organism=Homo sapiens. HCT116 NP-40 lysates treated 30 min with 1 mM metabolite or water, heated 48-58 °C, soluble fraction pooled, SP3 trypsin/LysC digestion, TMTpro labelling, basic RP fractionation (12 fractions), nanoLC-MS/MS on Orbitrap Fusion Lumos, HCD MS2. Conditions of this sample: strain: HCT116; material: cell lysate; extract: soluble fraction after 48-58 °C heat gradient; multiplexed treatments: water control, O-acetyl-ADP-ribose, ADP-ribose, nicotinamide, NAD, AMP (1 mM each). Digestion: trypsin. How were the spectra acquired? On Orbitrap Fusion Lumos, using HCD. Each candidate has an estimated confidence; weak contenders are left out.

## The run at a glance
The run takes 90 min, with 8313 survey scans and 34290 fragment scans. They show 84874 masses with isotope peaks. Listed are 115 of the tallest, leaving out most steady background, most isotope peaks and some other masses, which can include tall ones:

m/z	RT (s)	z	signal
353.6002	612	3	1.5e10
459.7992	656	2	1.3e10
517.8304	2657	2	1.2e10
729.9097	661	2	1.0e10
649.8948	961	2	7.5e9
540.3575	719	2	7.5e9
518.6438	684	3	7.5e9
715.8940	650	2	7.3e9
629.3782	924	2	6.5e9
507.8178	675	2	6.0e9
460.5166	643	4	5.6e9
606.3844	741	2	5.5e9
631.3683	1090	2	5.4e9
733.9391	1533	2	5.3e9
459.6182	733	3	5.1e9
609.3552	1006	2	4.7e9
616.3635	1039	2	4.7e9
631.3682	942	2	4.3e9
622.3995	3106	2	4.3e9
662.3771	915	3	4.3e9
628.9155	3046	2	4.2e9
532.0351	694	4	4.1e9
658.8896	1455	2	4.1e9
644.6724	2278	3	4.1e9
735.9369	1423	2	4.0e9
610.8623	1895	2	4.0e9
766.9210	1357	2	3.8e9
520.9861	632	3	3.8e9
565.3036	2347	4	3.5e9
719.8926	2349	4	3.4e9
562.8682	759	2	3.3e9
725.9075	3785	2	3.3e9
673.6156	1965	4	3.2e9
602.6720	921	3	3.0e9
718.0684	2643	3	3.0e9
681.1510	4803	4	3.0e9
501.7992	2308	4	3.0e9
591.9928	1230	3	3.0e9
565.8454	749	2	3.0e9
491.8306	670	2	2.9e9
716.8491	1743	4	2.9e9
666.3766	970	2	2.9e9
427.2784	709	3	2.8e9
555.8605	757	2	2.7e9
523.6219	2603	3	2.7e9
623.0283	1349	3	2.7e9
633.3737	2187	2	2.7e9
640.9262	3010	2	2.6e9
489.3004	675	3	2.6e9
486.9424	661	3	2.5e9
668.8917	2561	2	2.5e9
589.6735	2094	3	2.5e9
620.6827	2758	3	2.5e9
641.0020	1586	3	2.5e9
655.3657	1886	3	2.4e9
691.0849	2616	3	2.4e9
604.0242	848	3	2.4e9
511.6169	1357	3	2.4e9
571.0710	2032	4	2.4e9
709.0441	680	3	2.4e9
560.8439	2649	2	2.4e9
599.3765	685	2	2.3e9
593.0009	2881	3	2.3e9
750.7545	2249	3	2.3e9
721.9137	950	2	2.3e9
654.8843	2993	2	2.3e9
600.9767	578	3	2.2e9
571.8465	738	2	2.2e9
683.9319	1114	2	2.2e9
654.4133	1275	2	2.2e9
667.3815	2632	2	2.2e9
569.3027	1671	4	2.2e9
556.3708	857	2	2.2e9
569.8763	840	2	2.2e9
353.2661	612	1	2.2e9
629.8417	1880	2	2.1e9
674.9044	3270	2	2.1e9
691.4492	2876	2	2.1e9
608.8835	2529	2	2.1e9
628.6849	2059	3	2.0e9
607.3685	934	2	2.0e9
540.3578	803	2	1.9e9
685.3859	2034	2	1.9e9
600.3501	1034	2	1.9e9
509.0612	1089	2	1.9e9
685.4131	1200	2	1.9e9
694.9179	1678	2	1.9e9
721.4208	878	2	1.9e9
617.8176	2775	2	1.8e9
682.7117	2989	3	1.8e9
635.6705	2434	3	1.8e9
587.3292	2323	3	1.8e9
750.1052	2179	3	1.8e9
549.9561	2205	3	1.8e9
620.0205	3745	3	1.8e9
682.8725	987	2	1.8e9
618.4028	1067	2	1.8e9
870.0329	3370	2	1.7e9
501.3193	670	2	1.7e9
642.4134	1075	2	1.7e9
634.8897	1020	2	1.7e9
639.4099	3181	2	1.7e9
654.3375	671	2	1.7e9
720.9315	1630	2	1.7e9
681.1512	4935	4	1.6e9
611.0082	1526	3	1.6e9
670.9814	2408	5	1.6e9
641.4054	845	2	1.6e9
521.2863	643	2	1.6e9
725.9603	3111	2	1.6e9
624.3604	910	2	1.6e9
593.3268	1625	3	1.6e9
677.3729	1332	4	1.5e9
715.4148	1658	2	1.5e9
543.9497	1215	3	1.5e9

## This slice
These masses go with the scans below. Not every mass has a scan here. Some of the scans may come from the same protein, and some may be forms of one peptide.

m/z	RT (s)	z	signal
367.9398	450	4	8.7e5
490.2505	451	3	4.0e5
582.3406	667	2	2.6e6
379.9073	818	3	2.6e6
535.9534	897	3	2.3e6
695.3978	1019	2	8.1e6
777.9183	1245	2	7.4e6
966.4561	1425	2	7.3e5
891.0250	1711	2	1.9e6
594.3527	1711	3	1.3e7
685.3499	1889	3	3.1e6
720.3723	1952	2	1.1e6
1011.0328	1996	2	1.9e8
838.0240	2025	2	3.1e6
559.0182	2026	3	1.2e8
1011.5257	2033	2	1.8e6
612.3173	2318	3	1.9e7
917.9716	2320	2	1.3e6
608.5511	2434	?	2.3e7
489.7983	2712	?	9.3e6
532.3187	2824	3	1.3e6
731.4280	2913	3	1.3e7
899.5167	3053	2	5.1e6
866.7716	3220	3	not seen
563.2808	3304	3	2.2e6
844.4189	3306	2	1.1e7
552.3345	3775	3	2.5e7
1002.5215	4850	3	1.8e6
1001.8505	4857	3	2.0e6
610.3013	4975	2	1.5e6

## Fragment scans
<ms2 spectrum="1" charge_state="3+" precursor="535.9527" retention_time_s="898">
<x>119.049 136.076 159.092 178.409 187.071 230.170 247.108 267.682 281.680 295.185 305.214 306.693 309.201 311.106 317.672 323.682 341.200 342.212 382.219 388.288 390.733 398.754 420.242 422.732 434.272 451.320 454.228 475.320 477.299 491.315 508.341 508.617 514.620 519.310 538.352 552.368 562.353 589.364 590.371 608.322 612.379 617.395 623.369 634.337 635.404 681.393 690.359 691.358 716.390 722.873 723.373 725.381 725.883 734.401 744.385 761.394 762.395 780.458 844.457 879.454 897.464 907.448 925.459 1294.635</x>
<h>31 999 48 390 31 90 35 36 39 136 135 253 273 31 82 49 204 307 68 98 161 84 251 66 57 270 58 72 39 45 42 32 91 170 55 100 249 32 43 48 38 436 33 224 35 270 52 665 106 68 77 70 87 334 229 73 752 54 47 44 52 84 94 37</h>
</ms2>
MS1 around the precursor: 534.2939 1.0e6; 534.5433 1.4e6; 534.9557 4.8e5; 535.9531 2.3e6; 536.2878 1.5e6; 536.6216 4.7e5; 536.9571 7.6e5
Interpreted peaks: 451.320 y(1); 267.682 y(2)^2; 681.393 y(3); 341.200 y(3)^2; 844.457 y(4); 422.732 y(4)^2; 420.242 b(1); 519.310 b(2); 634.337 b(3); 691.358 b(4); 762.395 b(5); 925.459 b(6); 617.395 y(3)-CH4SO; 309.201 y(3)-CH4SO^2; 780.458 y(4)-CH4SO; 390.733 y(4)-CH4SO^2; 744.385 b(5)-H2O; 907.448 b(6)-H2O; 491.315 a(2); 734.401 a(5); 897.464 a(6); 514.620 prec-CH4SO^3; 311.106 internal YM[Oxidation]; 136.076 imm Y; 305.214 tag ion
What it could be:
1. [TMTpro]-DVDGAYM[Oxidation]T[Dehydrated]K[TMTpro]	90%
Source protein: Keratin, type II cytoskeletal 1 (KRT1, P04264) (or a close relative), a common contaminant

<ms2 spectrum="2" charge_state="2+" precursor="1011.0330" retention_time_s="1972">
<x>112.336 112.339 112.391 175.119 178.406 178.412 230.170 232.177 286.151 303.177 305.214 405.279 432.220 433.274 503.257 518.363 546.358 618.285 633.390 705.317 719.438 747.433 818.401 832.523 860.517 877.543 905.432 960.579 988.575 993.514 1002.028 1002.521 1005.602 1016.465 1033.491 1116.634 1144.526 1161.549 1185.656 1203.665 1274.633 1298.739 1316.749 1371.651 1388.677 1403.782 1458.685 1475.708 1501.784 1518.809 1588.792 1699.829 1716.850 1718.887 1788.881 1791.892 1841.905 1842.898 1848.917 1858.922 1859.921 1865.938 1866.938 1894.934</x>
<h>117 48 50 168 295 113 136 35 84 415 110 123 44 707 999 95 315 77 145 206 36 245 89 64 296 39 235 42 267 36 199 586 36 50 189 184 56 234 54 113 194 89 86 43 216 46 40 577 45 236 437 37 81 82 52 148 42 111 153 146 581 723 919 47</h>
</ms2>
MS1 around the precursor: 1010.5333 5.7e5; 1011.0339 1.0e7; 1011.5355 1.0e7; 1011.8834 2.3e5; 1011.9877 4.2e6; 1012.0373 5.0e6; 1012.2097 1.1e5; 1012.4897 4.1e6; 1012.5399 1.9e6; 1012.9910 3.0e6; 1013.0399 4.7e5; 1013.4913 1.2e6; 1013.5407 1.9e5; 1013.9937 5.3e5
Interpreted peaks: 175.119 y(1); 303.177 y(2); 432.220 y(3); 503.257 y(4); 618.285 y(5); 705.317 y(6); 818.401 y(7); 905.432 y(8); 1033.491 y(9); 1161.549 y(10); 1274.633 y(11); 1388.677 y(12); 1475.708 y(13); 1588.792 y(14); 433.274 b(1); 546.358 b(2); 633.390 b(3); 747.433 b(4); 860.517 b(5); 988.575 b(6); 1116.634 b(7); 1203.665 b(8); 1316.749 b(9); 1403.782 b(10); 1518.809 b(11); 1718.887 b(13); 286.151 y(2)-NH3; 1016.465 y(9)-NH3; 1144.526 y(10)-NH3; 1371.651 y(12)-NH3; 1458.685 y(13)-NH3; 1185.656 b(8)-H2O; 1298.739 b(9)-H2O; 1501.784 b(11)-NH3; 405.279 a(1); 518.363 a(2); 719.438 a(4); 832.523 a(5); 960.579 a(6); 1002.028 prec-H2O^2; 1002.521 prec-NH3^2; 305.214 tag ion
What it could be:
1. [TMTpro]-QISNLQQSISDAEQR	99%
Source protein: Keratin, type II cytoskeletal 1 (KRT1, P04264) (or a close relative), a common contaminant

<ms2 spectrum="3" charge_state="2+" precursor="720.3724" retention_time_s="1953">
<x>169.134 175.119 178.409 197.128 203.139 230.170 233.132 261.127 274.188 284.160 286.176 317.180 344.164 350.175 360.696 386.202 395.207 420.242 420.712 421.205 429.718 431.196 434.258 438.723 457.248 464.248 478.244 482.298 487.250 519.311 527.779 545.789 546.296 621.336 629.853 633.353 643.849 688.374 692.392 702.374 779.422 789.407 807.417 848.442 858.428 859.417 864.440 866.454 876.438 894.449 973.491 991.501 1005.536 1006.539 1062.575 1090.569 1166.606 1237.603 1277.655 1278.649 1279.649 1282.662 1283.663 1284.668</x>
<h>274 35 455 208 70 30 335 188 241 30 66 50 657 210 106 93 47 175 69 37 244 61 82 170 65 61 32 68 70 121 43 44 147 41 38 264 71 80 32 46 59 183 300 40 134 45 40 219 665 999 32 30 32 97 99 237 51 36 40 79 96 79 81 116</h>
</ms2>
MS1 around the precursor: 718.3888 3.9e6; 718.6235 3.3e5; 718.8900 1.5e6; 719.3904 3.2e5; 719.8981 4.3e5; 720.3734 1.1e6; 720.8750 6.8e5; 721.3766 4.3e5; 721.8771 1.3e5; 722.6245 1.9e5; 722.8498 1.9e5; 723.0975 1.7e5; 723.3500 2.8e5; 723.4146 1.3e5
Interpreted peaks: 203.139 y(2); 350.175 y(3); 546.296 y(5); 420.242 b(1); 519.311 b(2); 633.353 b(3); 807.417 b(5); 894.449 b(6); 991.501 b(7); 1090.569 b(8); 1237.603 b(9); 286.176 y(3)-CH4SO; 482.298 y(5)-CH4SO; 702.374 b(4)-H2O; 789.407 b(5)-H2O; 876.438 b(6)-H2O; 973.491 b(7)-H2O; 779.422 a(5); 866.454 a(6); 1062.575 a(8); 688.374 prec-CH4SO^2; 284.160 internal SPV; 344.164 internal PVM[Oxidation]; 431.196 internal SPVM[Oxidation]; 457.248 internal PVM[Oxidation]L
What it could be:
1. [TMTpro]-DVNSSSPVM[Oxidation]LA	99%
Source protein: Translin-associated protein X (TSNAX, Q99598)

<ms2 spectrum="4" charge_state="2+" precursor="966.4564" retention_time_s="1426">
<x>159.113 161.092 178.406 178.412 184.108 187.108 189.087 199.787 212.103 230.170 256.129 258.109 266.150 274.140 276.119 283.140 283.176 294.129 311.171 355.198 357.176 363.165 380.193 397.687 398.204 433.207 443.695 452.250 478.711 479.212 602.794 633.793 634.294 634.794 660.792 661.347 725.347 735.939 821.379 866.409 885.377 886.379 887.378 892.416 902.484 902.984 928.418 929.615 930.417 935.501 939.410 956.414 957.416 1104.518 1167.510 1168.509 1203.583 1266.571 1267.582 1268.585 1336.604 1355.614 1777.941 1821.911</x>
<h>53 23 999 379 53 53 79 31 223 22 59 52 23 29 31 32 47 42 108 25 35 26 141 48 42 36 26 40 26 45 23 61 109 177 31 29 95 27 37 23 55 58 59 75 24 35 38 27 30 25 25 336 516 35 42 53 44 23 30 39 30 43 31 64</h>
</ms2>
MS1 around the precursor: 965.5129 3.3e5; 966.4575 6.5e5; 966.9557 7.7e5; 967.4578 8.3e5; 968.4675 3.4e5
Interpreted peaks: 294.129 y(3); 1336.604 y(13); 452.250 b(1); 725.347 b(4); 885.377 b(5); 956.414 b(6); 1167.510 b(8); 1266.571 b(9); 189.087 y(2)-H2O; 276.119 y(3)-H2O; 661.347 b(4)-CH4SO; 821.379 b(5)-CH4SO; 892.416 b(6)-CH4SO; 928.418 a(6); 886.379 b(5) isotope; 887.378 b(5) 2nd isotope; 1168.509 b(8) isotope; 1267.582 b(9) isotope; 1268.585 b(9) 2nd isotope
What it could be:
1. [TMTpro]-M[Oxidation]SGEC[Carbamidomethyl]APNVSVSVSTS	90%
Source protein: Keratin, type II cytoskeletal 1 (KRT1, P04264) (or a close relative), a common contaminant

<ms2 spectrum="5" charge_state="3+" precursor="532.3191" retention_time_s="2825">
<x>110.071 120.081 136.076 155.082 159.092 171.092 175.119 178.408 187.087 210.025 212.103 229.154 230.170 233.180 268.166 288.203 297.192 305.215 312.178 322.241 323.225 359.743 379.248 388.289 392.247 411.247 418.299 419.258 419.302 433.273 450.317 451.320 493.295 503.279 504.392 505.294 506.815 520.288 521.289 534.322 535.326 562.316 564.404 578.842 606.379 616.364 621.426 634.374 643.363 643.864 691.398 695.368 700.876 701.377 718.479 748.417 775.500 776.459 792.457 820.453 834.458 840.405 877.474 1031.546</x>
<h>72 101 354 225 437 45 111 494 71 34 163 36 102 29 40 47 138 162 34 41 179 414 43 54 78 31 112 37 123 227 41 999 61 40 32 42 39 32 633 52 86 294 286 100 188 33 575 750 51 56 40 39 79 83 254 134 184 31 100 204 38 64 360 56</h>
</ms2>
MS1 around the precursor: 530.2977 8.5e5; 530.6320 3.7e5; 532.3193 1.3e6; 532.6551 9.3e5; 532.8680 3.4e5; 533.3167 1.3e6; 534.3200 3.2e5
Interpreted peaks: 451.320 y(1); 564.404 y(2); 621.426 y(3); 718.479 y(4); 359.743 y(4)^2; 775.500 y(5); 392.247 b(1); 521.289 b(2); 634.374 b(3); 820.453 b(4); 877.474 b(5); 1031.546 b(7); 503.279 b(2)-H2O; 616.364 b(3)-H2O; 493.295 a(2); 606.379 a(3); 792.457 a(4); 155.082 internal GP; 212.103 internal GPG; 268.166 internal PGL; 159.092 imm W; 305.215 tag ion
What it could be:
1. [TMTpro]-SEIWGPGLK[TMTpro]	99%
Source protein: Protein O-glucosyltransferase 2 (POGLUT2, Q6UW63)

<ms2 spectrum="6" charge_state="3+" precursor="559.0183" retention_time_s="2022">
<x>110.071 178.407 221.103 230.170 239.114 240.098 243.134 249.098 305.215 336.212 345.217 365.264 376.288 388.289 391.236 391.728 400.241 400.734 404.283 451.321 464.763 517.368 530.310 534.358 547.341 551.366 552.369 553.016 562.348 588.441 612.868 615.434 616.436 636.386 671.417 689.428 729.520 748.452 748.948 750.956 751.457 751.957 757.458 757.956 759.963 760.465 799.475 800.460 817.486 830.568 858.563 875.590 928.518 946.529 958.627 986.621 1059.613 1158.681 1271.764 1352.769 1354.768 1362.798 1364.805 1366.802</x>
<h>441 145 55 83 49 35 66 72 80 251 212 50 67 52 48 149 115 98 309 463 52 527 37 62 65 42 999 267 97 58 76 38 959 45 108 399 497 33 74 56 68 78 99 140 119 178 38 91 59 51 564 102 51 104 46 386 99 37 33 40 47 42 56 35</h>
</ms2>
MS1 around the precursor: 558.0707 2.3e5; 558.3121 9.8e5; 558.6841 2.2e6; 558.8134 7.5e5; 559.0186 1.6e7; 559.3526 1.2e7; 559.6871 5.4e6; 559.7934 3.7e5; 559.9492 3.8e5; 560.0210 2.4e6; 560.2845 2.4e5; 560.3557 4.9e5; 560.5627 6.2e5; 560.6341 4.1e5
Interpreted peaks: 451.321 y(1); 552.369 y(2); 689.428 y(3); 345.217 y(3)^2; 817.486 y(4); 946.529 y(5); 1059.613 y(6); 530.310 y(6)^2; 1158.681 y(7); 1271.764 y(8); 636.386 y(8)^2; 404.283 b(1); 517.368 b(2); 616.436 b(3); 729.520 b(4); 858.563 b(5); 986.621 b(6); 562.348 b(7)^2; 612.868 b(8)^2; 534.358 y(2)-H2O; 671.417 y(3)-H2O; 336.212 y(3)-H2O^2; 799.475 y(4)-H2O; 800.460 y(4)-NH3; 400.241 y(4)-H2O^2; 400.734 y(4)-NH3^2; 928.518 y(5)-H2O; 464.763 y(5)-H2O^2; 376.288 a(1); 588.441 a(3); 830.568 a(5); 958.627 a(6); 553.016 prec-H2O^3; 221.103 internal HT-H2O; 239.114 internal HT; 243.134 internal LE; 110.071 imm H; 305.215 tag ion
What it could be:
1. [TMTpro]-VLVLEQHTK[TMTpro]	99%
Source protein: All-trans-retinol 13,14-reductase (RETSAT, Q6NUM9)

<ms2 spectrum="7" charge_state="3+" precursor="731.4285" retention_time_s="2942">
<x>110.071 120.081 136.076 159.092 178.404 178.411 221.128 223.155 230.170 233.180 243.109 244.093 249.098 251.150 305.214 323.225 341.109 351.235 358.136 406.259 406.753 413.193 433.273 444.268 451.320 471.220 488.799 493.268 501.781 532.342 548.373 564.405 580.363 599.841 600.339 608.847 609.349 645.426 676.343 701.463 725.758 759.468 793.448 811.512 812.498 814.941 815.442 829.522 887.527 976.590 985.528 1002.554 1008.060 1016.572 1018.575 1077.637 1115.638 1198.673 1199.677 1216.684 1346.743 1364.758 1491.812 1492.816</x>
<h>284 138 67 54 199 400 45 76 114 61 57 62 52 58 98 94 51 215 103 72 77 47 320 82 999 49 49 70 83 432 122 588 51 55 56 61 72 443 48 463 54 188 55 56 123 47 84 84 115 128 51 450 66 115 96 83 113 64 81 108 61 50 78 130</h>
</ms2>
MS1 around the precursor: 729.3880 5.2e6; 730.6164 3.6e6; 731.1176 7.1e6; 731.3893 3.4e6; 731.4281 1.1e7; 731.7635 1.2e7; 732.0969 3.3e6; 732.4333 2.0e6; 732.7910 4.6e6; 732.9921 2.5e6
Interpreted peaks: 451.320 y(1); 564.405 y(2); 701.463 y(3); 351.235 y(3)^2; 829.522 y(4); 976.590 y(5); 488.799 y(5)^2; 1077.637 y(6); 433.273 b(1); 532.342 b(2); 645.426 b(3); 759.468 b(4); 887.527 b(5); 1002.554 b(6); 1115.638 b(7); 1216.684 b(8); 1491.812 b(10); 814.941 b(11)^2; 811.512 y(4)-H2O; 812.498 y(4)-NH3; 406.753 y(4)-NH3^2; 985.528 b(6)-NH3; 1198.673 b(8)-H2O; 725.758 prec-NH3^3; 223.155 internal HI-CO; 243.109 internal NQ; 244.093 internal QD; 251.150 internal HI; 358.136 internal NQD; 413.193 internal FQH; 471.220 internal LNQD; 110.071 imm H; 120.081 imm F; 305.214 tag ion; 815.442 b(11)^2 isotope; 1199.677 b(8)-H2O isotope; 1492.816 b(10) isotope
What it could be:
1. [TMTpro]-QVLNQDLTFQHIK[TMTpro]	99%
Source protein: Lysophospholipase-like protein 1 (LYPLAL1, Q5VWZ2)

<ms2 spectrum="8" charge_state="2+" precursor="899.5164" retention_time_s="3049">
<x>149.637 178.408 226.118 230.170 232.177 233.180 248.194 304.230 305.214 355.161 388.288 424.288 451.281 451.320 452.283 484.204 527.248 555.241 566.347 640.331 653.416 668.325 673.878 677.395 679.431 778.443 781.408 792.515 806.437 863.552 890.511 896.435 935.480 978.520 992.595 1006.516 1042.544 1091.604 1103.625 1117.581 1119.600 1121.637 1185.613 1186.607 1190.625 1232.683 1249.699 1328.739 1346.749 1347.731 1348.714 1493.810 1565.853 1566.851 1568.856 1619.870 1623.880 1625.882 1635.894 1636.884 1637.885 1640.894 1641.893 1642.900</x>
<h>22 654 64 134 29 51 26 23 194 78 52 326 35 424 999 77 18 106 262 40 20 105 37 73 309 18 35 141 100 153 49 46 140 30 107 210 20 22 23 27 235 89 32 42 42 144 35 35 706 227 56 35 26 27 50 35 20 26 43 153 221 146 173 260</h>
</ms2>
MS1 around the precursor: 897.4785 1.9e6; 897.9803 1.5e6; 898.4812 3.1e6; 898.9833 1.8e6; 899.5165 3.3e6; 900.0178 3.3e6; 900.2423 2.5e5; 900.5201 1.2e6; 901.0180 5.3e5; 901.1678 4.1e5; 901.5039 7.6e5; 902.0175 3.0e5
Interpreted peaks: 451.320 y(1); 566.347 y(2); 679.431 y(3); 792.515 y(4); 863.552 y(5); 992.595 y(6); 1121.637 y(7); 1249.699 y(8); 1346.749 y(9); 673.878 y(9)^2; 452.283 b(1); 677.395 b(3); 806.437 b(4); 935.480 b(5); 1006.516 b(6); 1119.600 b(7); 1232.683 b(8); 1103.625 y(7)-H2O; 1328.739 y(9)-H2O; 424.288 a(1); 778.443 a(4); 978.520 a(6); 1091.604 a(7); 890.511 prec-H2O^2; 226.118 internal PQ; 355.161 internal PQE; 484.204 internal PQEE; 555.241 internal PQEEA; 668.325 internal PQEEAI; 305.214 tag ion
What it could be:
1. [TMTpro]-FPQEEAIIDK[TMTpro]	99%
Source protein: All-trans-retinol 13,14-reductase (RETSAT, Q6NUM9)

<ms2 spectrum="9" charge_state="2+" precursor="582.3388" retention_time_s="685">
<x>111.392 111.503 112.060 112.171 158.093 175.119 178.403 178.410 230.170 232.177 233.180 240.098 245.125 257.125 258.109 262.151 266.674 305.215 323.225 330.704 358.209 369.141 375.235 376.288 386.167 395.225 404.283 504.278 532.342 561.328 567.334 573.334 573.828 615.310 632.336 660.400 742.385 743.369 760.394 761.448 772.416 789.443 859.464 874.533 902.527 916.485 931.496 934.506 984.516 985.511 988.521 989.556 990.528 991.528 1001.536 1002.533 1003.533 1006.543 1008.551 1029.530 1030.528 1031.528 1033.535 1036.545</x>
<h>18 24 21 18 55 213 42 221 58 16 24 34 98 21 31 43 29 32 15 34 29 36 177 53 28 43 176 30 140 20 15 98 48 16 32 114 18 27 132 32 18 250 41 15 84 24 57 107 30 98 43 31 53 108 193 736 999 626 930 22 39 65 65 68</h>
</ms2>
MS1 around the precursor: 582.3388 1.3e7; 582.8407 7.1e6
Interpreted peaks: 175.119 y(1); 262.151 y(2); 375.235 y(3); 504.278 y(4); 632.336 y(5); 760.394 y(6); 404.283 b(1); 532.342 b(2); 660.400 b(3); 789.443 b(4); 902.527 b(5); 989.556 b(6); 158.093 y(1)-NH3; 245.125 y(2)-NH3; 358.209 y(3)-NH3; 615.310 y(5)-NH3; 742.385 y(6)-H2O; 743.369 y(6)-NH3; 772.416 b(4)-NH3; 376.288 a(1); 761.448 a(4); 874.533 a(5); 573.334 prec-H2O^2; 573.828 prec-NH3^2; 386.167 internal QQE; 305.215 tag ion
What it could be:
1. [TMTpro]-VQQELSR	90%

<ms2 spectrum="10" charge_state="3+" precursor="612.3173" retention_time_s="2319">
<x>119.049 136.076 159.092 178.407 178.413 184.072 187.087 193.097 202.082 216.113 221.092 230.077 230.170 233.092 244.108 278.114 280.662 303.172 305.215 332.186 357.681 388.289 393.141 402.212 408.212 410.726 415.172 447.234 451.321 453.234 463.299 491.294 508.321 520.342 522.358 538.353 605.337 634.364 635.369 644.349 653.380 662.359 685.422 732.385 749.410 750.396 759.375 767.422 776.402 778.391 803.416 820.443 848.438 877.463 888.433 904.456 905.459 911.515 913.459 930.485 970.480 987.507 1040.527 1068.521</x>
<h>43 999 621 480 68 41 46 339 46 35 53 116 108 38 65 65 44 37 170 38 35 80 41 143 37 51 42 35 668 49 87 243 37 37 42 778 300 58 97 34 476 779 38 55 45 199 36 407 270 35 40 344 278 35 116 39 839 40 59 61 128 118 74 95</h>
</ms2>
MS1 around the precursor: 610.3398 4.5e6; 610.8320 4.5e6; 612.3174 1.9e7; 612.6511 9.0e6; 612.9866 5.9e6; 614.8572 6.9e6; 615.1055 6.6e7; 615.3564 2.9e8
Interpreted peaks: 451.321 y(1); 538.353 y(2); 653.380 y(3); 767.422 y(4); 930.485 y(5); 987.507 y(6); 491.294 b(1); 605.337 b(2); 662.359 b(3); 848.438 b(4); 905.459 b(5); 1068.521 b(6); 520.342 y(2)-H2O; 635.369 y(3)-H2O; 749.410 y(4)-H2O; 750.396 y(4)-NH3; 913.459 y(5)-NH3; 970.480 y(6)-NH3; 644.349 b(3)-H2O; 888.433 b(5)-NH3; 463.299 a(1); 634.364 a(3); 820.443 a(4); 877.463 a(5); 1040.527 a(6); 193.097 internal GY-CO; 202.082 internal ND-CO; 216.113 internal GW-CO; 221.092 internal GY; 230.077 internal ND; 244.108 internal GW; 278.114 internal YN; 393.141 internal YND; 415.172 internal NGWG; 136.076 imm Y; 159.092 imm W; 305.215 tag ion
What it could be:
1. [TMTpro]-WNGWGYNDSK[TMTpro]	99%
Source protein: Alkyldihydroxyacetonephosphate synthase, peroxisomal (AGPS, O00116)

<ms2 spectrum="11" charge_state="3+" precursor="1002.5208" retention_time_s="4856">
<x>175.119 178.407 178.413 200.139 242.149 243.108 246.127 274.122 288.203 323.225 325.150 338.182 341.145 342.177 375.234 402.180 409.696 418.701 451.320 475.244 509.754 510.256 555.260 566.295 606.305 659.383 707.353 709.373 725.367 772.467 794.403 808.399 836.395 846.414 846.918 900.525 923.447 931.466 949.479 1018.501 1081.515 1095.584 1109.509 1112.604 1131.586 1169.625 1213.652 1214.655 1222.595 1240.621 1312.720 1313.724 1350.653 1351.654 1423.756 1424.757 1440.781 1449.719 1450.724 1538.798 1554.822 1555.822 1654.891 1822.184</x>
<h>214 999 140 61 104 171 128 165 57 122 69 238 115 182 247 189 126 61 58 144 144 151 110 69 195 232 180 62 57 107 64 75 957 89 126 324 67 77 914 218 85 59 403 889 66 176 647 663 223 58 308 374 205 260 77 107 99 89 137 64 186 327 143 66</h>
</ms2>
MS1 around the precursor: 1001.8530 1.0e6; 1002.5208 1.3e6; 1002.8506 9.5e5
Interpreted peaks: 175.119 y(1); 288.203 y(2); 375.234 y(3); 659.383 y(6); 772.467 y(7); 900.525 y(8); 1112.604 y(10); 1213.652 y(11); 1312.720 y(12); 1440.781 y(13); 1554.822 y(14); 606.305 b(3); 707.353 b(4); 836.395 b(5); 949.479 b(6); 1109.509 b(7); 1222.595 b(8); 1350.653 b(9); 1449.719 b(10); 1095.584 y(10)-NH3; 1423.756 y(13)-NH3; 931.466 b(6)-H2O; 808.399 a(5); 1081.515 a(7); 242.149 internal LQ; 243.108 internal NQ; 246.127 internal IC[Carbamidomethyl]-CO; 274.122 internal IC[Carbamidomethyl]; 341.145 internal PDQ; 342.177 internal QVN; 402.180 internal C[Carbamidomethyl]LQ; 1214.655 y(11) isotope; 1313.724 y(12) isotope; 1351.654 b(9) isotope; 1424.757 y(13)-NH3 isotope; 1450.724 b(10) isotope; 1555.822 y(14) isotope
What it could be:
1. [TMTpro]-GEDTEIC[Carbamidomethyl]LQVNQVTPDQLGNISLR with an M+2 precursor	99%
Source protein: Bridge-like lipid transfer protein family member 3B (BLTP3B, A0JNW5)

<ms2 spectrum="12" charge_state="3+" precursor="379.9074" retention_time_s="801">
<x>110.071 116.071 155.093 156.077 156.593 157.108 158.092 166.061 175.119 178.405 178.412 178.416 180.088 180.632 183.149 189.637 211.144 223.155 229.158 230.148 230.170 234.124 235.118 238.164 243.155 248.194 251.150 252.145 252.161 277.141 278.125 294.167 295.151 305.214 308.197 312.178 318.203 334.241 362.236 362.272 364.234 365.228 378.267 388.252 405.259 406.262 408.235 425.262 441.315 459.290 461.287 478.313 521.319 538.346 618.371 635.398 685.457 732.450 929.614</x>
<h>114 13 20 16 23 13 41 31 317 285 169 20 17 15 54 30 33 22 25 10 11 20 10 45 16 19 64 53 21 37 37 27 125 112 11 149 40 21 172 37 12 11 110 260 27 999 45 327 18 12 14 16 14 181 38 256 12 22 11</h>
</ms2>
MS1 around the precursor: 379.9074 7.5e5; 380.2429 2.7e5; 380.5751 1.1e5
Interpreted peaks: 175.119 y(1); 312.178 y(2); 156.593 y(2)^2; 425.262 y(3); 538.346 y(4); 635.398 y(5); 318.203 y(5)^2; 732.450 y(6); 406.262 b(1); 157.108 y(1)-H2O; 158.092 y(1)-NH3; 294.167 y(2)-H2O; 295.151 y(2)-NH3; 408.235 y(3)-NH3; 521.319 y(4)-NH3; 618.371 y(5)-NH3; 378.267 a(1); 183.149 internal PI-CO; 211.144 internal PI; 223.155 internal IH-CO; 251.150 internal IH; 308.197 internal PPI; 364.234 internal IIH; 461.287 internal PIIH; 110.071 imm H; 305.214 tag ion
What it could be:
1. [TMTpro]-TPPIIHR	99%
Source protein: Serine/threonine-protein kinase WNK1 (WNK1, Q9H4A3) (or a close relative)

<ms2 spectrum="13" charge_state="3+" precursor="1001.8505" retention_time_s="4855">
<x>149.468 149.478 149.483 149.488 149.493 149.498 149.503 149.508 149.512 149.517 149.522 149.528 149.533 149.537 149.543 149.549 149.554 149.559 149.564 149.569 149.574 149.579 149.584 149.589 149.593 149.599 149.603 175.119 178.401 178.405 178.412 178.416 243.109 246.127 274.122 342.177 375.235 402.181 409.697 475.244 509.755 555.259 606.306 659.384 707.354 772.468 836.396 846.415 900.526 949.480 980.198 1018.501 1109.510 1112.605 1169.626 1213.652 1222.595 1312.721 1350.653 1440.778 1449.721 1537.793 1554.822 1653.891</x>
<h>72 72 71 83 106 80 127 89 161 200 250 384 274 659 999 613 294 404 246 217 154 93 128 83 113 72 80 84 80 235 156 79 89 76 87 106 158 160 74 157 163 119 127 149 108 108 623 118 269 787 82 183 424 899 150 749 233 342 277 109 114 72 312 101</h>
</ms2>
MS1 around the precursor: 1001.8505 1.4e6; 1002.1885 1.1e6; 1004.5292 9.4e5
Interpreted peaks: 175.119 y(1); 375.235 y(3); 659.384 y(6); 772.468 y(7); 900.526 y(8); 1112.605 y(10); 1213.652 y(11); 1312.721 y(12); 1440.778 y(13); 1554.822 y(14); 1653.891 y(15); 606.306 b(3); 707.354 b(4); 836.396 b(5); 949.480 b(6); 1109.510 b(7); 1222.595 b(8); 1350.653 b(9); 1449.721 b(10); 1537.793 y(14)-NH3; 243.109 internal NQ; 246.127 internal IC[Carbamidomethyl]-CO; 274.122 internal IC[Carbamidomethyl]; 342.177 internal QVN; 402.181 internal C[Carbamidomethyl]LQ
What it could be:
1. [TMTpro]-GEDTEIC[Carbamidomethyl]LQVNQVTPDQLGNISLR	99%
Source protein: Bridge-like lipid transfer protein family member 3B (BLTP3B, A0JNW5)

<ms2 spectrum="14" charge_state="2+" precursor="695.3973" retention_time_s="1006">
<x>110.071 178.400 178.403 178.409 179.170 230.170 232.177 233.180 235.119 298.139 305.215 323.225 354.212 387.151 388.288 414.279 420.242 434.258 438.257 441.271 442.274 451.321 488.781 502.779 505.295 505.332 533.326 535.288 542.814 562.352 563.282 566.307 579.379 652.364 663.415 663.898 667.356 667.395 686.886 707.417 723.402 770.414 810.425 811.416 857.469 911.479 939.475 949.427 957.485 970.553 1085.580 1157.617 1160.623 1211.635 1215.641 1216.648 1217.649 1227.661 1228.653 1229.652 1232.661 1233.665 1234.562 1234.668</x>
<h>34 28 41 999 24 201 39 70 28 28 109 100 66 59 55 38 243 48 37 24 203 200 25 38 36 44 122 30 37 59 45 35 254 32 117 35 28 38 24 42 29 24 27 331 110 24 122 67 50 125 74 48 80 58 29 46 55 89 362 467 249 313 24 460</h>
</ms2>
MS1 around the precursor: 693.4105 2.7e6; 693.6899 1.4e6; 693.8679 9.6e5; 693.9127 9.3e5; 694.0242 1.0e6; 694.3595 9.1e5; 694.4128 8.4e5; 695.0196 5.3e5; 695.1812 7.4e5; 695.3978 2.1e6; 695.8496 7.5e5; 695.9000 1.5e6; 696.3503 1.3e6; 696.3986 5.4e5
Interpreted peaks: 451.321 y(1); 667.395 y(3); 434.258 b(1); 505.295 b(2); 652.364 b(3); 723.402 b(4); 810.425 b(5); 939.475 b(6); 562.352 y(2)-H2O; 911.479 a(6); 686.886 prec-NH3^2; 305.215 tag ion
What it could be:
1. [TMTpro]-EAFASEK[TMTpro]	90%
Source protein: Protein timeless homolog (TIMELESS, Q9UNS1)

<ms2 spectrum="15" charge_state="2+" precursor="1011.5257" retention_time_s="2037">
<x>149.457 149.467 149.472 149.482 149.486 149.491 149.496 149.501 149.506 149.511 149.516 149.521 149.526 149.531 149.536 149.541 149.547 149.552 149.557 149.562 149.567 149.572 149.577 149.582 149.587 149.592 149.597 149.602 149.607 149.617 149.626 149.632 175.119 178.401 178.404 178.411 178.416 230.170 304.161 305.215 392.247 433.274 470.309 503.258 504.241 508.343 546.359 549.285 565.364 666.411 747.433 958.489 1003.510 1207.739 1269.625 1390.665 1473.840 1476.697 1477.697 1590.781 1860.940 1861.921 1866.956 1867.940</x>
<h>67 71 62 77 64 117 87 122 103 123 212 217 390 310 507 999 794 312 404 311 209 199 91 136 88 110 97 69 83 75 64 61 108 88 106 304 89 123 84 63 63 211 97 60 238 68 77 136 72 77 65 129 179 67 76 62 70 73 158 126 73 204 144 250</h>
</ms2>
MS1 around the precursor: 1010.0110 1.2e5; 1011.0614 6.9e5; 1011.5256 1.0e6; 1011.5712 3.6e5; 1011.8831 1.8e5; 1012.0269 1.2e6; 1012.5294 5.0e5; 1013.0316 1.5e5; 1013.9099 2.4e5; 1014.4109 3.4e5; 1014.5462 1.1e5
Against scan 2, this peptide measures about 0.99 Da heavier. Recurring here: scan 2's b(1), b(2), b(4) and y(1). Shifted by that mass: that scan's y(2) to 304.161, y(4) to 504.241, y(13) to 1476.697.
Interpreted peaks: 175.119 y(1); 304.161 y(2); 504.241 y(4); 1476.697 y(13); 433.274 b(1); 546.359 b(2); 747.433 b(4); 305.215 tag ion
What it could be:
1. [TMTpro]-QISNLQQSISDAEQ[Deamidated]R	70%
2. other	30%
Source protein: Keratin, type II cytoskeletal 1 (KRT1, P04264) (or a close relative), a common contaminant, if the peptide is right

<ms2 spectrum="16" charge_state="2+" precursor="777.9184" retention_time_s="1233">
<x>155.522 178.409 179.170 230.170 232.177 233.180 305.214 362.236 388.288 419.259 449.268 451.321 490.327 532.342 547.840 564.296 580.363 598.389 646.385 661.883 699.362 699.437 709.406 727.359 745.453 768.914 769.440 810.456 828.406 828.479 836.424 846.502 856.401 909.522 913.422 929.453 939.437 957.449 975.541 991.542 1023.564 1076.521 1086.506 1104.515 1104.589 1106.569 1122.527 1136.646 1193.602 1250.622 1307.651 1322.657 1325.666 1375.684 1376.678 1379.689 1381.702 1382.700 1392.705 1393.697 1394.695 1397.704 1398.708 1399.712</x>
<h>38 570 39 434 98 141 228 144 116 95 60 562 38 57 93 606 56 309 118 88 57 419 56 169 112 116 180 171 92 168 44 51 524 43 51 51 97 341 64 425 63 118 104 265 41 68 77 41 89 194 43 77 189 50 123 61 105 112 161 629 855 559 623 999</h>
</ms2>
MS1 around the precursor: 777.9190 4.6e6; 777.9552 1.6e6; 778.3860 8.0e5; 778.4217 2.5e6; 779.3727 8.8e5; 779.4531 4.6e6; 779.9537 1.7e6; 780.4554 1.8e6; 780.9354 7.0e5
Interpreted peaks: 451.321 y(1); 598.389 y(2); 699.437 y(3); 828.479 y(4); 991.542 y(5); 1106.569 y(6); 1193.602 y(7); 362.236 b(1); 449.268 b(2); 564.296 b(3); 727.359 b(4); 856.401 b(5); 957.449 b(6); 1104.515 b(7); 939.437 b(6)-H2O; 1086.506 b(7)-H2O; 699.362 a(4); 828.406 a(5); 929.453 a(6); 1076.521 a(7); 768.914 prec-H2O^2; 305.214 tag ion
What it could be:
1. [TMTpro]-GSDYETFK[TMTpro]	99%
Source protein: All-trans-retinol 13,14-reductase (RETSAT, Q6NUM9)

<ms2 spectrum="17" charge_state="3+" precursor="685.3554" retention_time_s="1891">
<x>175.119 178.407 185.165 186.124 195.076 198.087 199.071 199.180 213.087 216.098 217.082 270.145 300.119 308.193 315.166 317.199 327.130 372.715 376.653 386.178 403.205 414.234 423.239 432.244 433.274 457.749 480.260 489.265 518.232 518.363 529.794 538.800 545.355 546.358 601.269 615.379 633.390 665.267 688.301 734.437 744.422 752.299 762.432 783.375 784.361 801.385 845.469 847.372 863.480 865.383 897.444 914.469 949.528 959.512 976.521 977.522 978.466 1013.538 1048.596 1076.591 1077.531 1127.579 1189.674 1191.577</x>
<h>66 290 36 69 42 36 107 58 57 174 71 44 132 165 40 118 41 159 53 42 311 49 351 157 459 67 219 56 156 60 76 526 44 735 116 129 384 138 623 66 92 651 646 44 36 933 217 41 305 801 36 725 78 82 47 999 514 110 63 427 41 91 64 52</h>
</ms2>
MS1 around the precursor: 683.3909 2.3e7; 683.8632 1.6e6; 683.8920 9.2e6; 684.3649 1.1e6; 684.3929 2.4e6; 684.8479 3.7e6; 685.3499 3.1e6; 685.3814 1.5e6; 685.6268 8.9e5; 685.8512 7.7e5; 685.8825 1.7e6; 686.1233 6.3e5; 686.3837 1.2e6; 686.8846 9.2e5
Interpreted peaks: 175.119 y(1); 403.205 y(3); 518.232 y(4); 665.267 y(5); 752.299 y(6); 376.653 y(6)^2; 865.383 y(7); 978.466 y(8); 1077.531 y(9); 1191.577 y(10); 433.274 b(1); 546.358 b(2); 633.390 b(3); 762.432 b(4); 863.480 b(5); 977.522 b(6); 1076.591 b(7); 1189.674 b(8); 386.178 y(3)-NH3; 601.269 y(5)-CH4SO; 688.301 y(6)-CH4SO; 801.385 y(7)-CH4SO; 847.372 y(7)-H2O; 914.469 y(8)-CH4SO; 1013.538 y(9)-CH4SO; 1127.579 y(10)-CH4SO; 615.379 b(3)-H2O; 744.422 b(4)-H2O; 845.469 b(5)-H2O; 959.512 b(6)-H2O; 518.363 a(2); 734.437 a(4); 949.528 a(6); 1048.596 a(7); 198.087 internal TN-H2O; 199.071 internal SE-H2O; 216.098 internal TN; 217.082 internal SE; 315.166 internal TNV
What it could be:
1. [TMTpro]-QISETNVILSM[Oxidation]DNNR	99%
Source protein: Keratin, type II cytoskeletal 1 (KRT1, P04264) (or a close relative), a common contaminant

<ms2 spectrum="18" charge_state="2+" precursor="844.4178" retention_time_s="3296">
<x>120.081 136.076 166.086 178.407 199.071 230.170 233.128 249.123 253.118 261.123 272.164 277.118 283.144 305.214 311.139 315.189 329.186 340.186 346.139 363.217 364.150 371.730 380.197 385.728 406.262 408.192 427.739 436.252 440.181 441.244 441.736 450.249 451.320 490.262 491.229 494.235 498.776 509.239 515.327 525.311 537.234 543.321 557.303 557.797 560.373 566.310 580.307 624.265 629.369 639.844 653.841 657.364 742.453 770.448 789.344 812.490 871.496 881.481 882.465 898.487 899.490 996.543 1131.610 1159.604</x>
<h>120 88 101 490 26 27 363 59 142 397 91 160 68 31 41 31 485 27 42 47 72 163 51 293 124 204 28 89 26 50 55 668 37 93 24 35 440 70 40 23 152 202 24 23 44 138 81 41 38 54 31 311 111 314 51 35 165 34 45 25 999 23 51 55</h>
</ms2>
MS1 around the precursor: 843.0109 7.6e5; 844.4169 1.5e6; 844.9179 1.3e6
Interpreted peaks: 166.086 y(1); 253.118 y(2); 789.344 y(6); 406.262 b(1); 543.321 b(2); 657.364 b(3); 770.448 b(4); 899.490 b(5); 450.249 b(5)^2; 996.543 b(6); 498.776 b(6)^2; 1159.604 b(7); 580.307 b(7)^2; 653.841 b(8)^2; 364.150 y(3)-H2O; 525.311 b(2)-H2O; 881.481 b(5)-H2O; 882.465 b(5)-NH3; 441.244 b(5)-H2O^2; 441.736 b(5)-NH3^2; 490.262 b(6)-NH3^2; 515.327 a(2); 629.369 a(3); 742.453 a(4); 871.496 a(5); 1131.610 a(7); 233.128 internal PY-CO; 249.123 internal FE-CO; 261.123 internal PY; 277.118 internal FE; 283.144 internal YF-CO; 311.139 internal YF; 340.186 internal LEP; 408.192 internal PYF; 440.181 internal YFE; 494.235 internal HNLE; 537.234 internal EPYF; 624.265 internal PYFES; 120.081 imm F; 136.076 imm Y; 305.214 tag ion
What it could be:
1. [TMTpro]-THNLEPYFESF	99%
Source protein: Keratin, type II cytoskeletal 1 (KRT1, P04264) (or a close relative), a common contaminant

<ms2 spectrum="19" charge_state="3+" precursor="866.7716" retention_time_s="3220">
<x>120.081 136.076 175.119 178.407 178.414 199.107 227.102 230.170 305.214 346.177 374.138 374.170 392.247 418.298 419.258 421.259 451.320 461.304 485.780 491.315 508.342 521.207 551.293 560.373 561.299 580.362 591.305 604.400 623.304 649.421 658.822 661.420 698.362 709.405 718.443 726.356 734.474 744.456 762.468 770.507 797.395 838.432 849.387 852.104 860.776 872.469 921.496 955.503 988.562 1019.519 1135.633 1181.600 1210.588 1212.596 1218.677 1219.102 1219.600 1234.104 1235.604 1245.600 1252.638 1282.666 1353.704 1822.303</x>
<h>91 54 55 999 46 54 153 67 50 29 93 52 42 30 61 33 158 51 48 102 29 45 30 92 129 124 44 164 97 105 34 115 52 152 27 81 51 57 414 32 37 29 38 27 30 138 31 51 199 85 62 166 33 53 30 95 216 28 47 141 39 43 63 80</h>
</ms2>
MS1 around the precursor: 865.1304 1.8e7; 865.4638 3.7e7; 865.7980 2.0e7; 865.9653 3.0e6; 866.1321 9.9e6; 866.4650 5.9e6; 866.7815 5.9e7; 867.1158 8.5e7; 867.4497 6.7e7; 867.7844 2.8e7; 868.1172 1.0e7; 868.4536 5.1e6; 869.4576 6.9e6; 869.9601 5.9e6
Interpreted peaks: 451.320 y(1); 580.362 y(2); 709.405 y(3); 872.469 y(4); 1245.600 y(7); 623.304 y(7)^2; 658.822 y(8)^2; 392.247 b(1); 491.315 b(2); 604.400 b(3); 661.420 b(4); 762.468 b(5); 988.562 b(7); 1135.633 b(8); 1282.666 b(9); 1353.704 b(10); 955.503 y(5)-CH4SO; 1181.600 y(7)-CH4SO; 591.305 y(7)-CH4SO^2; 1252.638 y(8)-CH4SO; 744.456 b(5)-H2O; 1218.677 b(9)-CH4SO; 734.474 a(5); 199.107 internal TP; 227.102 internal PE; 374.138 internal PEM[Oxidation]; 374.170 internal PEF; 521.207 internal PEFM[Oxidation]; 120.081 imm F; 136.076 imm Y; 305.214 tag ion
What it could be:
1. [TMTpro]-SVIGTPEFM[Oxidation]APEM[Oxidation]YEEK[TMTpro]	99%
Source protein: Serine/threonine-protein kinase WNK1 (WNK1, Q9H4A3) (or a close relative)

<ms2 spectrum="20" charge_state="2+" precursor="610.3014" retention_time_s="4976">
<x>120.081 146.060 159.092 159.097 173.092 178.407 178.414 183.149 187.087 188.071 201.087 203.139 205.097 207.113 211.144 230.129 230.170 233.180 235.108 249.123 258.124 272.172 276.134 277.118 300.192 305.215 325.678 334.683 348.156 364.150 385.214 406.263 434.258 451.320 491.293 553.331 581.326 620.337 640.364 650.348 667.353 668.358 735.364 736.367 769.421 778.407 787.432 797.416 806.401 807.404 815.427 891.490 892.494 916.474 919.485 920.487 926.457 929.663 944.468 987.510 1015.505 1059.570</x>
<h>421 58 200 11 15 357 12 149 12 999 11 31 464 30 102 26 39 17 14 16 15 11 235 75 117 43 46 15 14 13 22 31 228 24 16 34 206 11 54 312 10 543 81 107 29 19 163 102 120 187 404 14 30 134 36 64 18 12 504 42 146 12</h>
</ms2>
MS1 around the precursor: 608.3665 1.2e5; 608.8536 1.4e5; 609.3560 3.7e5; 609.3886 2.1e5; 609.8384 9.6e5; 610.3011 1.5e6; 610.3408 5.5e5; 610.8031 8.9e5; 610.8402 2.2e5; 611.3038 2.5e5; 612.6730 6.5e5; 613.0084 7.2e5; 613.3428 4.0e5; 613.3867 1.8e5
Interpreted peaks: 205.097 y(1); 276.134 y(2); 434.258 b(1); 581.326 b(2); 668.358 b(3); 815.427 b(4); 944.468 b(5); 1015.505 b(6); 187.087 y(1)-H2O; 258.124 y(2)-H2O; 650.348 b(3)-H2O; 797.416 b(4)-H2O; 926.457 b(5)-H2O; 406.263 a(1); 553.331 a(2); 640.364 a(3); 787.432 a(4); 916.474 a(5); 987.510 a(6); 173.092 internal EA-CO; 201.087 internal EA; 207.113 internal FS-CO; 235.108 internal FS; 249.123 internal FE-CO; 277.118 internal FE; 348.156 internal FEA; 364.150 internal SFE; 120.081 imm F; 159.092 imm W; 305.215 tag ion
What it could be:
1. [TMTpro]-EFSFEAW	99%
Source protein: General transcription factor II-I (GTF2I, P78347)

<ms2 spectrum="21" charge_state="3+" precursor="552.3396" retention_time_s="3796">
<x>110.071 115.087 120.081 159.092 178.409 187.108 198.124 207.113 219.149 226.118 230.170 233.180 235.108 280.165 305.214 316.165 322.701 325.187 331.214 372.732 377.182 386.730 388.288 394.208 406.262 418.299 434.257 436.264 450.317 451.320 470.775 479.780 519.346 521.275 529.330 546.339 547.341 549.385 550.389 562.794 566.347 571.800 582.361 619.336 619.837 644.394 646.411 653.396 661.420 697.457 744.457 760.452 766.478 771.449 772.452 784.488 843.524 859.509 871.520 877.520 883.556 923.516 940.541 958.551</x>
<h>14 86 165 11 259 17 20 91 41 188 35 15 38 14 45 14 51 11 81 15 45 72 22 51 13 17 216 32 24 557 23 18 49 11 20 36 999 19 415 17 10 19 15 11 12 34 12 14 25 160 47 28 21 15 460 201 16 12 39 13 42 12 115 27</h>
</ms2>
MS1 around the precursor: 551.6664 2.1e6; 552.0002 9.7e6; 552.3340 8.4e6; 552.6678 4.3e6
Interpreted peaks: 451.320 y(1); 550.389 y(2); 697.457 y(3); 784.488 y(4); 883.556 y(5); 434.257 b(1); 547.341 b(2); 644.394 b(3); 772.452 b(4); 871.520 b(5); 958.551 b(6); 766.478 y(4)-H2O; 529.330 b(2)-H2O; 940.541 b(6)-H2O; 406.262 a(1); 519.346 a(2); 744.457 a(4); 843.524 a(5); 546.339 prec-H2O^3; 187.108 internal VS; 198.124 internal PQ-CO; 207.113 internal SF-CO; 226.118 internal PQ; 235.108 internal SF; 325.187 internal PQV; 120.081 imm F; 305.214 tag ion
What it could be:
1. [TMTpro]-ELPQVSFVK[TMTpro]	99%
Source protein: Glutaredoxin-3 (GLRX3, O76003)

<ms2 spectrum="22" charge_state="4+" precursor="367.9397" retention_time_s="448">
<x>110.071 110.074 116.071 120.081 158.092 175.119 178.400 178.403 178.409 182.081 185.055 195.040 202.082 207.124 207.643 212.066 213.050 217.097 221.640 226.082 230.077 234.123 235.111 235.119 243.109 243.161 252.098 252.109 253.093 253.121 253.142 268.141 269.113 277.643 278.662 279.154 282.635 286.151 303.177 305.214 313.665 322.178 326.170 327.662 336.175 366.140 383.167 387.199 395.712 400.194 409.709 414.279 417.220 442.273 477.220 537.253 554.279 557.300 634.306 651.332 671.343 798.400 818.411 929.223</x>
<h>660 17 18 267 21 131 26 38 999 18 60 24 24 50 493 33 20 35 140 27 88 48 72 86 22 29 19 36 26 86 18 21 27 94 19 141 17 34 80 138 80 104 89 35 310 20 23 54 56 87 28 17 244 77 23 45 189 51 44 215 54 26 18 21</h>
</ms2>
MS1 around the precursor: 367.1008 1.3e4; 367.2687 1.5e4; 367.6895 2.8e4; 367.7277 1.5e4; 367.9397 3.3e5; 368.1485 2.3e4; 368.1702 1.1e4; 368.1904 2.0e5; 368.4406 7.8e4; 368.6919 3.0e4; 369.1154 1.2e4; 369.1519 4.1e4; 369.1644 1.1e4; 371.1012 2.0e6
Interpreted peaks: 175.119 y(1); 303.177 y(2); 417.220 y(3); 554.279 y(4); 277.643 y(4)^2; 651.332 y(5); 326.170 y(5)^2; 798.400 y(6); 442.273 b(1); 221.640 b(1)^2; 557.300 b(2); 279.154 b(2)^2; 671.343 b(3); 336.175 b(3)^2; 818.411 b(4); 409.709 b(4)^2; 158.092 y(1)-NH3; 286.151 y(2)-NH3; 400.194 y(3)-NH3; 537.253 y(4)-NH3; 634.306 y(5)-NH3; 327.662 b(3)-NH3^2; 414.279 a(1); 202.082 internal DN-CO; 207.124 internal PH-CO; 230.077 internal DN; 235.119 internal PH; 243.109 internal NQ; 252.109 internal HN; 477.220 internal PHNQ; 110.071 imm H; 120.081 imm F; 305.214 tag ion
What it could be:
1. [TMTpro]-HDNFPHNQR	99%
Source protein: Translin-associated protein X (TSNAX, Q99598)

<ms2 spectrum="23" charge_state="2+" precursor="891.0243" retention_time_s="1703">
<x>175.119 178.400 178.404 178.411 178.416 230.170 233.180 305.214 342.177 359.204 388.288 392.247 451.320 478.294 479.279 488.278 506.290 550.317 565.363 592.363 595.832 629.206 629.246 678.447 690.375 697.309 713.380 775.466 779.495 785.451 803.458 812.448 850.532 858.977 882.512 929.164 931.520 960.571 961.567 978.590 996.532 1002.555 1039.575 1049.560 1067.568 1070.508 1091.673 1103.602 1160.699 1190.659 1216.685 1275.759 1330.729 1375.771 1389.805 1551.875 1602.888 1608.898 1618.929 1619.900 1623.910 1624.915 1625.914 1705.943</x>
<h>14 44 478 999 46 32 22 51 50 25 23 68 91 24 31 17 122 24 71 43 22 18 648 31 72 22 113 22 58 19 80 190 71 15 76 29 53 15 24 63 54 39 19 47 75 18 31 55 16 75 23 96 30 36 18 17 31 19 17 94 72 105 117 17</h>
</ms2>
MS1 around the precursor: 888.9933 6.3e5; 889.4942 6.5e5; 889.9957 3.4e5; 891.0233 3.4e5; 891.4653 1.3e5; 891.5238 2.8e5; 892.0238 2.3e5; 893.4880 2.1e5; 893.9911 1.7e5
Interpreted peaks: 451.320 y(1); 565.363 y(2); 678.447 y(3); 779.495 y(4); 850.532 y(5); 978.590 y(6); 1091.673 y(7); 1275.759 y(9); 1389.805 y(10); 392.247 b(1); 506.290 b(2); 690.375 b(4); 803.458 b(5); 931.520 b(6); 1002.555 b(7); 1103.602 b(8); 1216.685 b(9); 1330.729 b(10); 960.571 y(6)-H2O; 961.567 y(6)-NH3; 1160.699 y(8)-H2O; 488.278 b(2)-H2O; 785.451 b(5)-H2O; 478.294 a(2); 775.466 a(5); 882.512 prec-NH3^2; 305.214 tag ion
What it could be:
1. [TMTpro]-SNPSIQATLNK[TMTpro]	99%
Source protein: CREB-regulated transcription coactivator 3 (CRTC3, Q6UUV7)

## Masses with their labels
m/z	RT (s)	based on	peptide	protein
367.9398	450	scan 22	[TMTpro]-HDNFPHNQR	TSNAX
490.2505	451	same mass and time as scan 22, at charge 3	[TMTpro]-HDNFPHNQR	TSNAX
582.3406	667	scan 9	[TMTpro]-VQQELSR	-
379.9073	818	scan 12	[TMTpro]-TPPIIHR	WNK1 (or a close relative)
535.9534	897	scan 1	[TMTpro]-DVDGAYM[Oxidation]T[Dehydrated]K[TMTpro]	KRT1 (or a close relative), a contaminant
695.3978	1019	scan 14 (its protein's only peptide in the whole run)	[TMTpro]-EAFASEK[TMTpro]	TIMELESS (rests on one peptide)
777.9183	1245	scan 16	[TMTpro]-GSDYETFK[TMTpro]	RETSAT
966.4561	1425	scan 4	[TMTpro]-M[Oxidation]SGEC[Carbamidomethyl]APNVSVSVSTS	KRT1 (or a close relative), a contaminant
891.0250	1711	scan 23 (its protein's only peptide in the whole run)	[TMTpro]-SNPSIQATLNK[TMTpro]	CRTC3 (rests on one peptide)
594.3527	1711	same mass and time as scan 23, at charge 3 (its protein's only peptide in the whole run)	[TMTpro]-SNPSIQATLNK[TMTpro]	CRTC3 (rests on one peptide)
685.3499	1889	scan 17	[TMTpro]-QISETNVILSM[Oxidation]DNNR	KRT1 (or a close relative), a contaminant
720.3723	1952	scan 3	[TMTpro]-DVNSSSPVM[Oxidation]LA	TSNAX
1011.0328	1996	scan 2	[TMTpro]-QISNLQQSISDAEQR	KRT1 (or a close relative), a contaminant
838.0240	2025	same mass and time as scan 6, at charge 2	[TMTpro]-VLVLEQHTK[TMTpro]	RETSAT
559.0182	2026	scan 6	[TMTpro]-VLVLEQHTK[TMTpro]	RETSAT
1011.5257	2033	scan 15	[TMTpro]-QISNLQQSISDAEQ[Deamidated]R (uncertain)	KRT1 (or a close relative), a contaminant, if the peptide is right
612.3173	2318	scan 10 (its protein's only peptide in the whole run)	[TMTpro]-WNGWGYNDSK[TMTpro]	AGPS (rests on one peptide)
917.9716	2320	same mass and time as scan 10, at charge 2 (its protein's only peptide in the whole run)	[TMTpro]-WNGWGYNDSK[TMTpro]	AGPS (rests on one peptide)
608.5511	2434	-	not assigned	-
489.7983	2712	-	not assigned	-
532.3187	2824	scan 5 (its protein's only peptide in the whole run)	[TMTpro]-SEIWGPGLK[TMTpro]	POGLUT2 (rests on one peptide)
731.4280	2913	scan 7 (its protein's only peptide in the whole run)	[TMTpro]-QVLNQDLTFQHIK[TMTpro]	LYPLAL1 (rests on one peptide)
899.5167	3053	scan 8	[TMTpro]-FPQEEAIIDK[TMTpro]	RETSAT
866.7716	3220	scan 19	[TMTpro]-SVIGTPEFM[Oxidation]APEM[Oxidation]YEEK[TMTpro]	WNK1 (or a close relative)
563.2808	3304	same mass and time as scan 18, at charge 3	[TMTpro]-THNLEPYFESF	KRT1 (or a close relative), a contaminant
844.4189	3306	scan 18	[TMTpro]-THNLEPYFESF	KRT1 (or a close relative), a contaminant
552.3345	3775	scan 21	[TMTpro]-ELPQVSFVK[TMTpro]	GLRX3
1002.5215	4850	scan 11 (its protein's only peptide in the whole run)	[TMTpro]-GEDTEIC[Carbamidomethyl]LQVNQVTPDQLGNISLR with an M+2 precursor	BLTP3B (rests on one peptide)
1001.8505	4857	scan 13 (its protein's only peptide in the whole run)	[TMTpro]-GEDTEIC[Carbamidomethyl]LQVNQVTPDQLGNISLR	BLTP3B (rests on one peptide)
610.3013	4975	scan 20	[TMTpro]-EFSFEAW	GTF2I

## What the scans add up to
- Scans 1, 2, 4, 17 and 18: 5 peptides of Keratin, type II cytoskeletal 1 (KRT1, P04264), a common contaminant. These scans cover residues 224-234, 290-298, 329-343, 418-432 and 493-508 of its 644 residues. Scan 15 may belong here too.
- Scans 3 and 22: 2 peptides of Translin-associated protein X (TSNAX, Q99598). These scans cover residues 15-23 and 28-38 of its 290 residues.
- Scans 6, 8 and 16: 3 peptides of All-trans-retinol 13,14-reductase (RETSAT, Q6NUM9). These scans cover residues 93-101, 184-193 and 483-490 of its 610 residues.
- Scans 12 and 19: 2 peptides of Serine/threonine-protein kinase WNK1 (WNK1, Q9H4A3). These scans cover residues 342-348 and 382-398 of its 2382 residues. Each could also come from a close relative.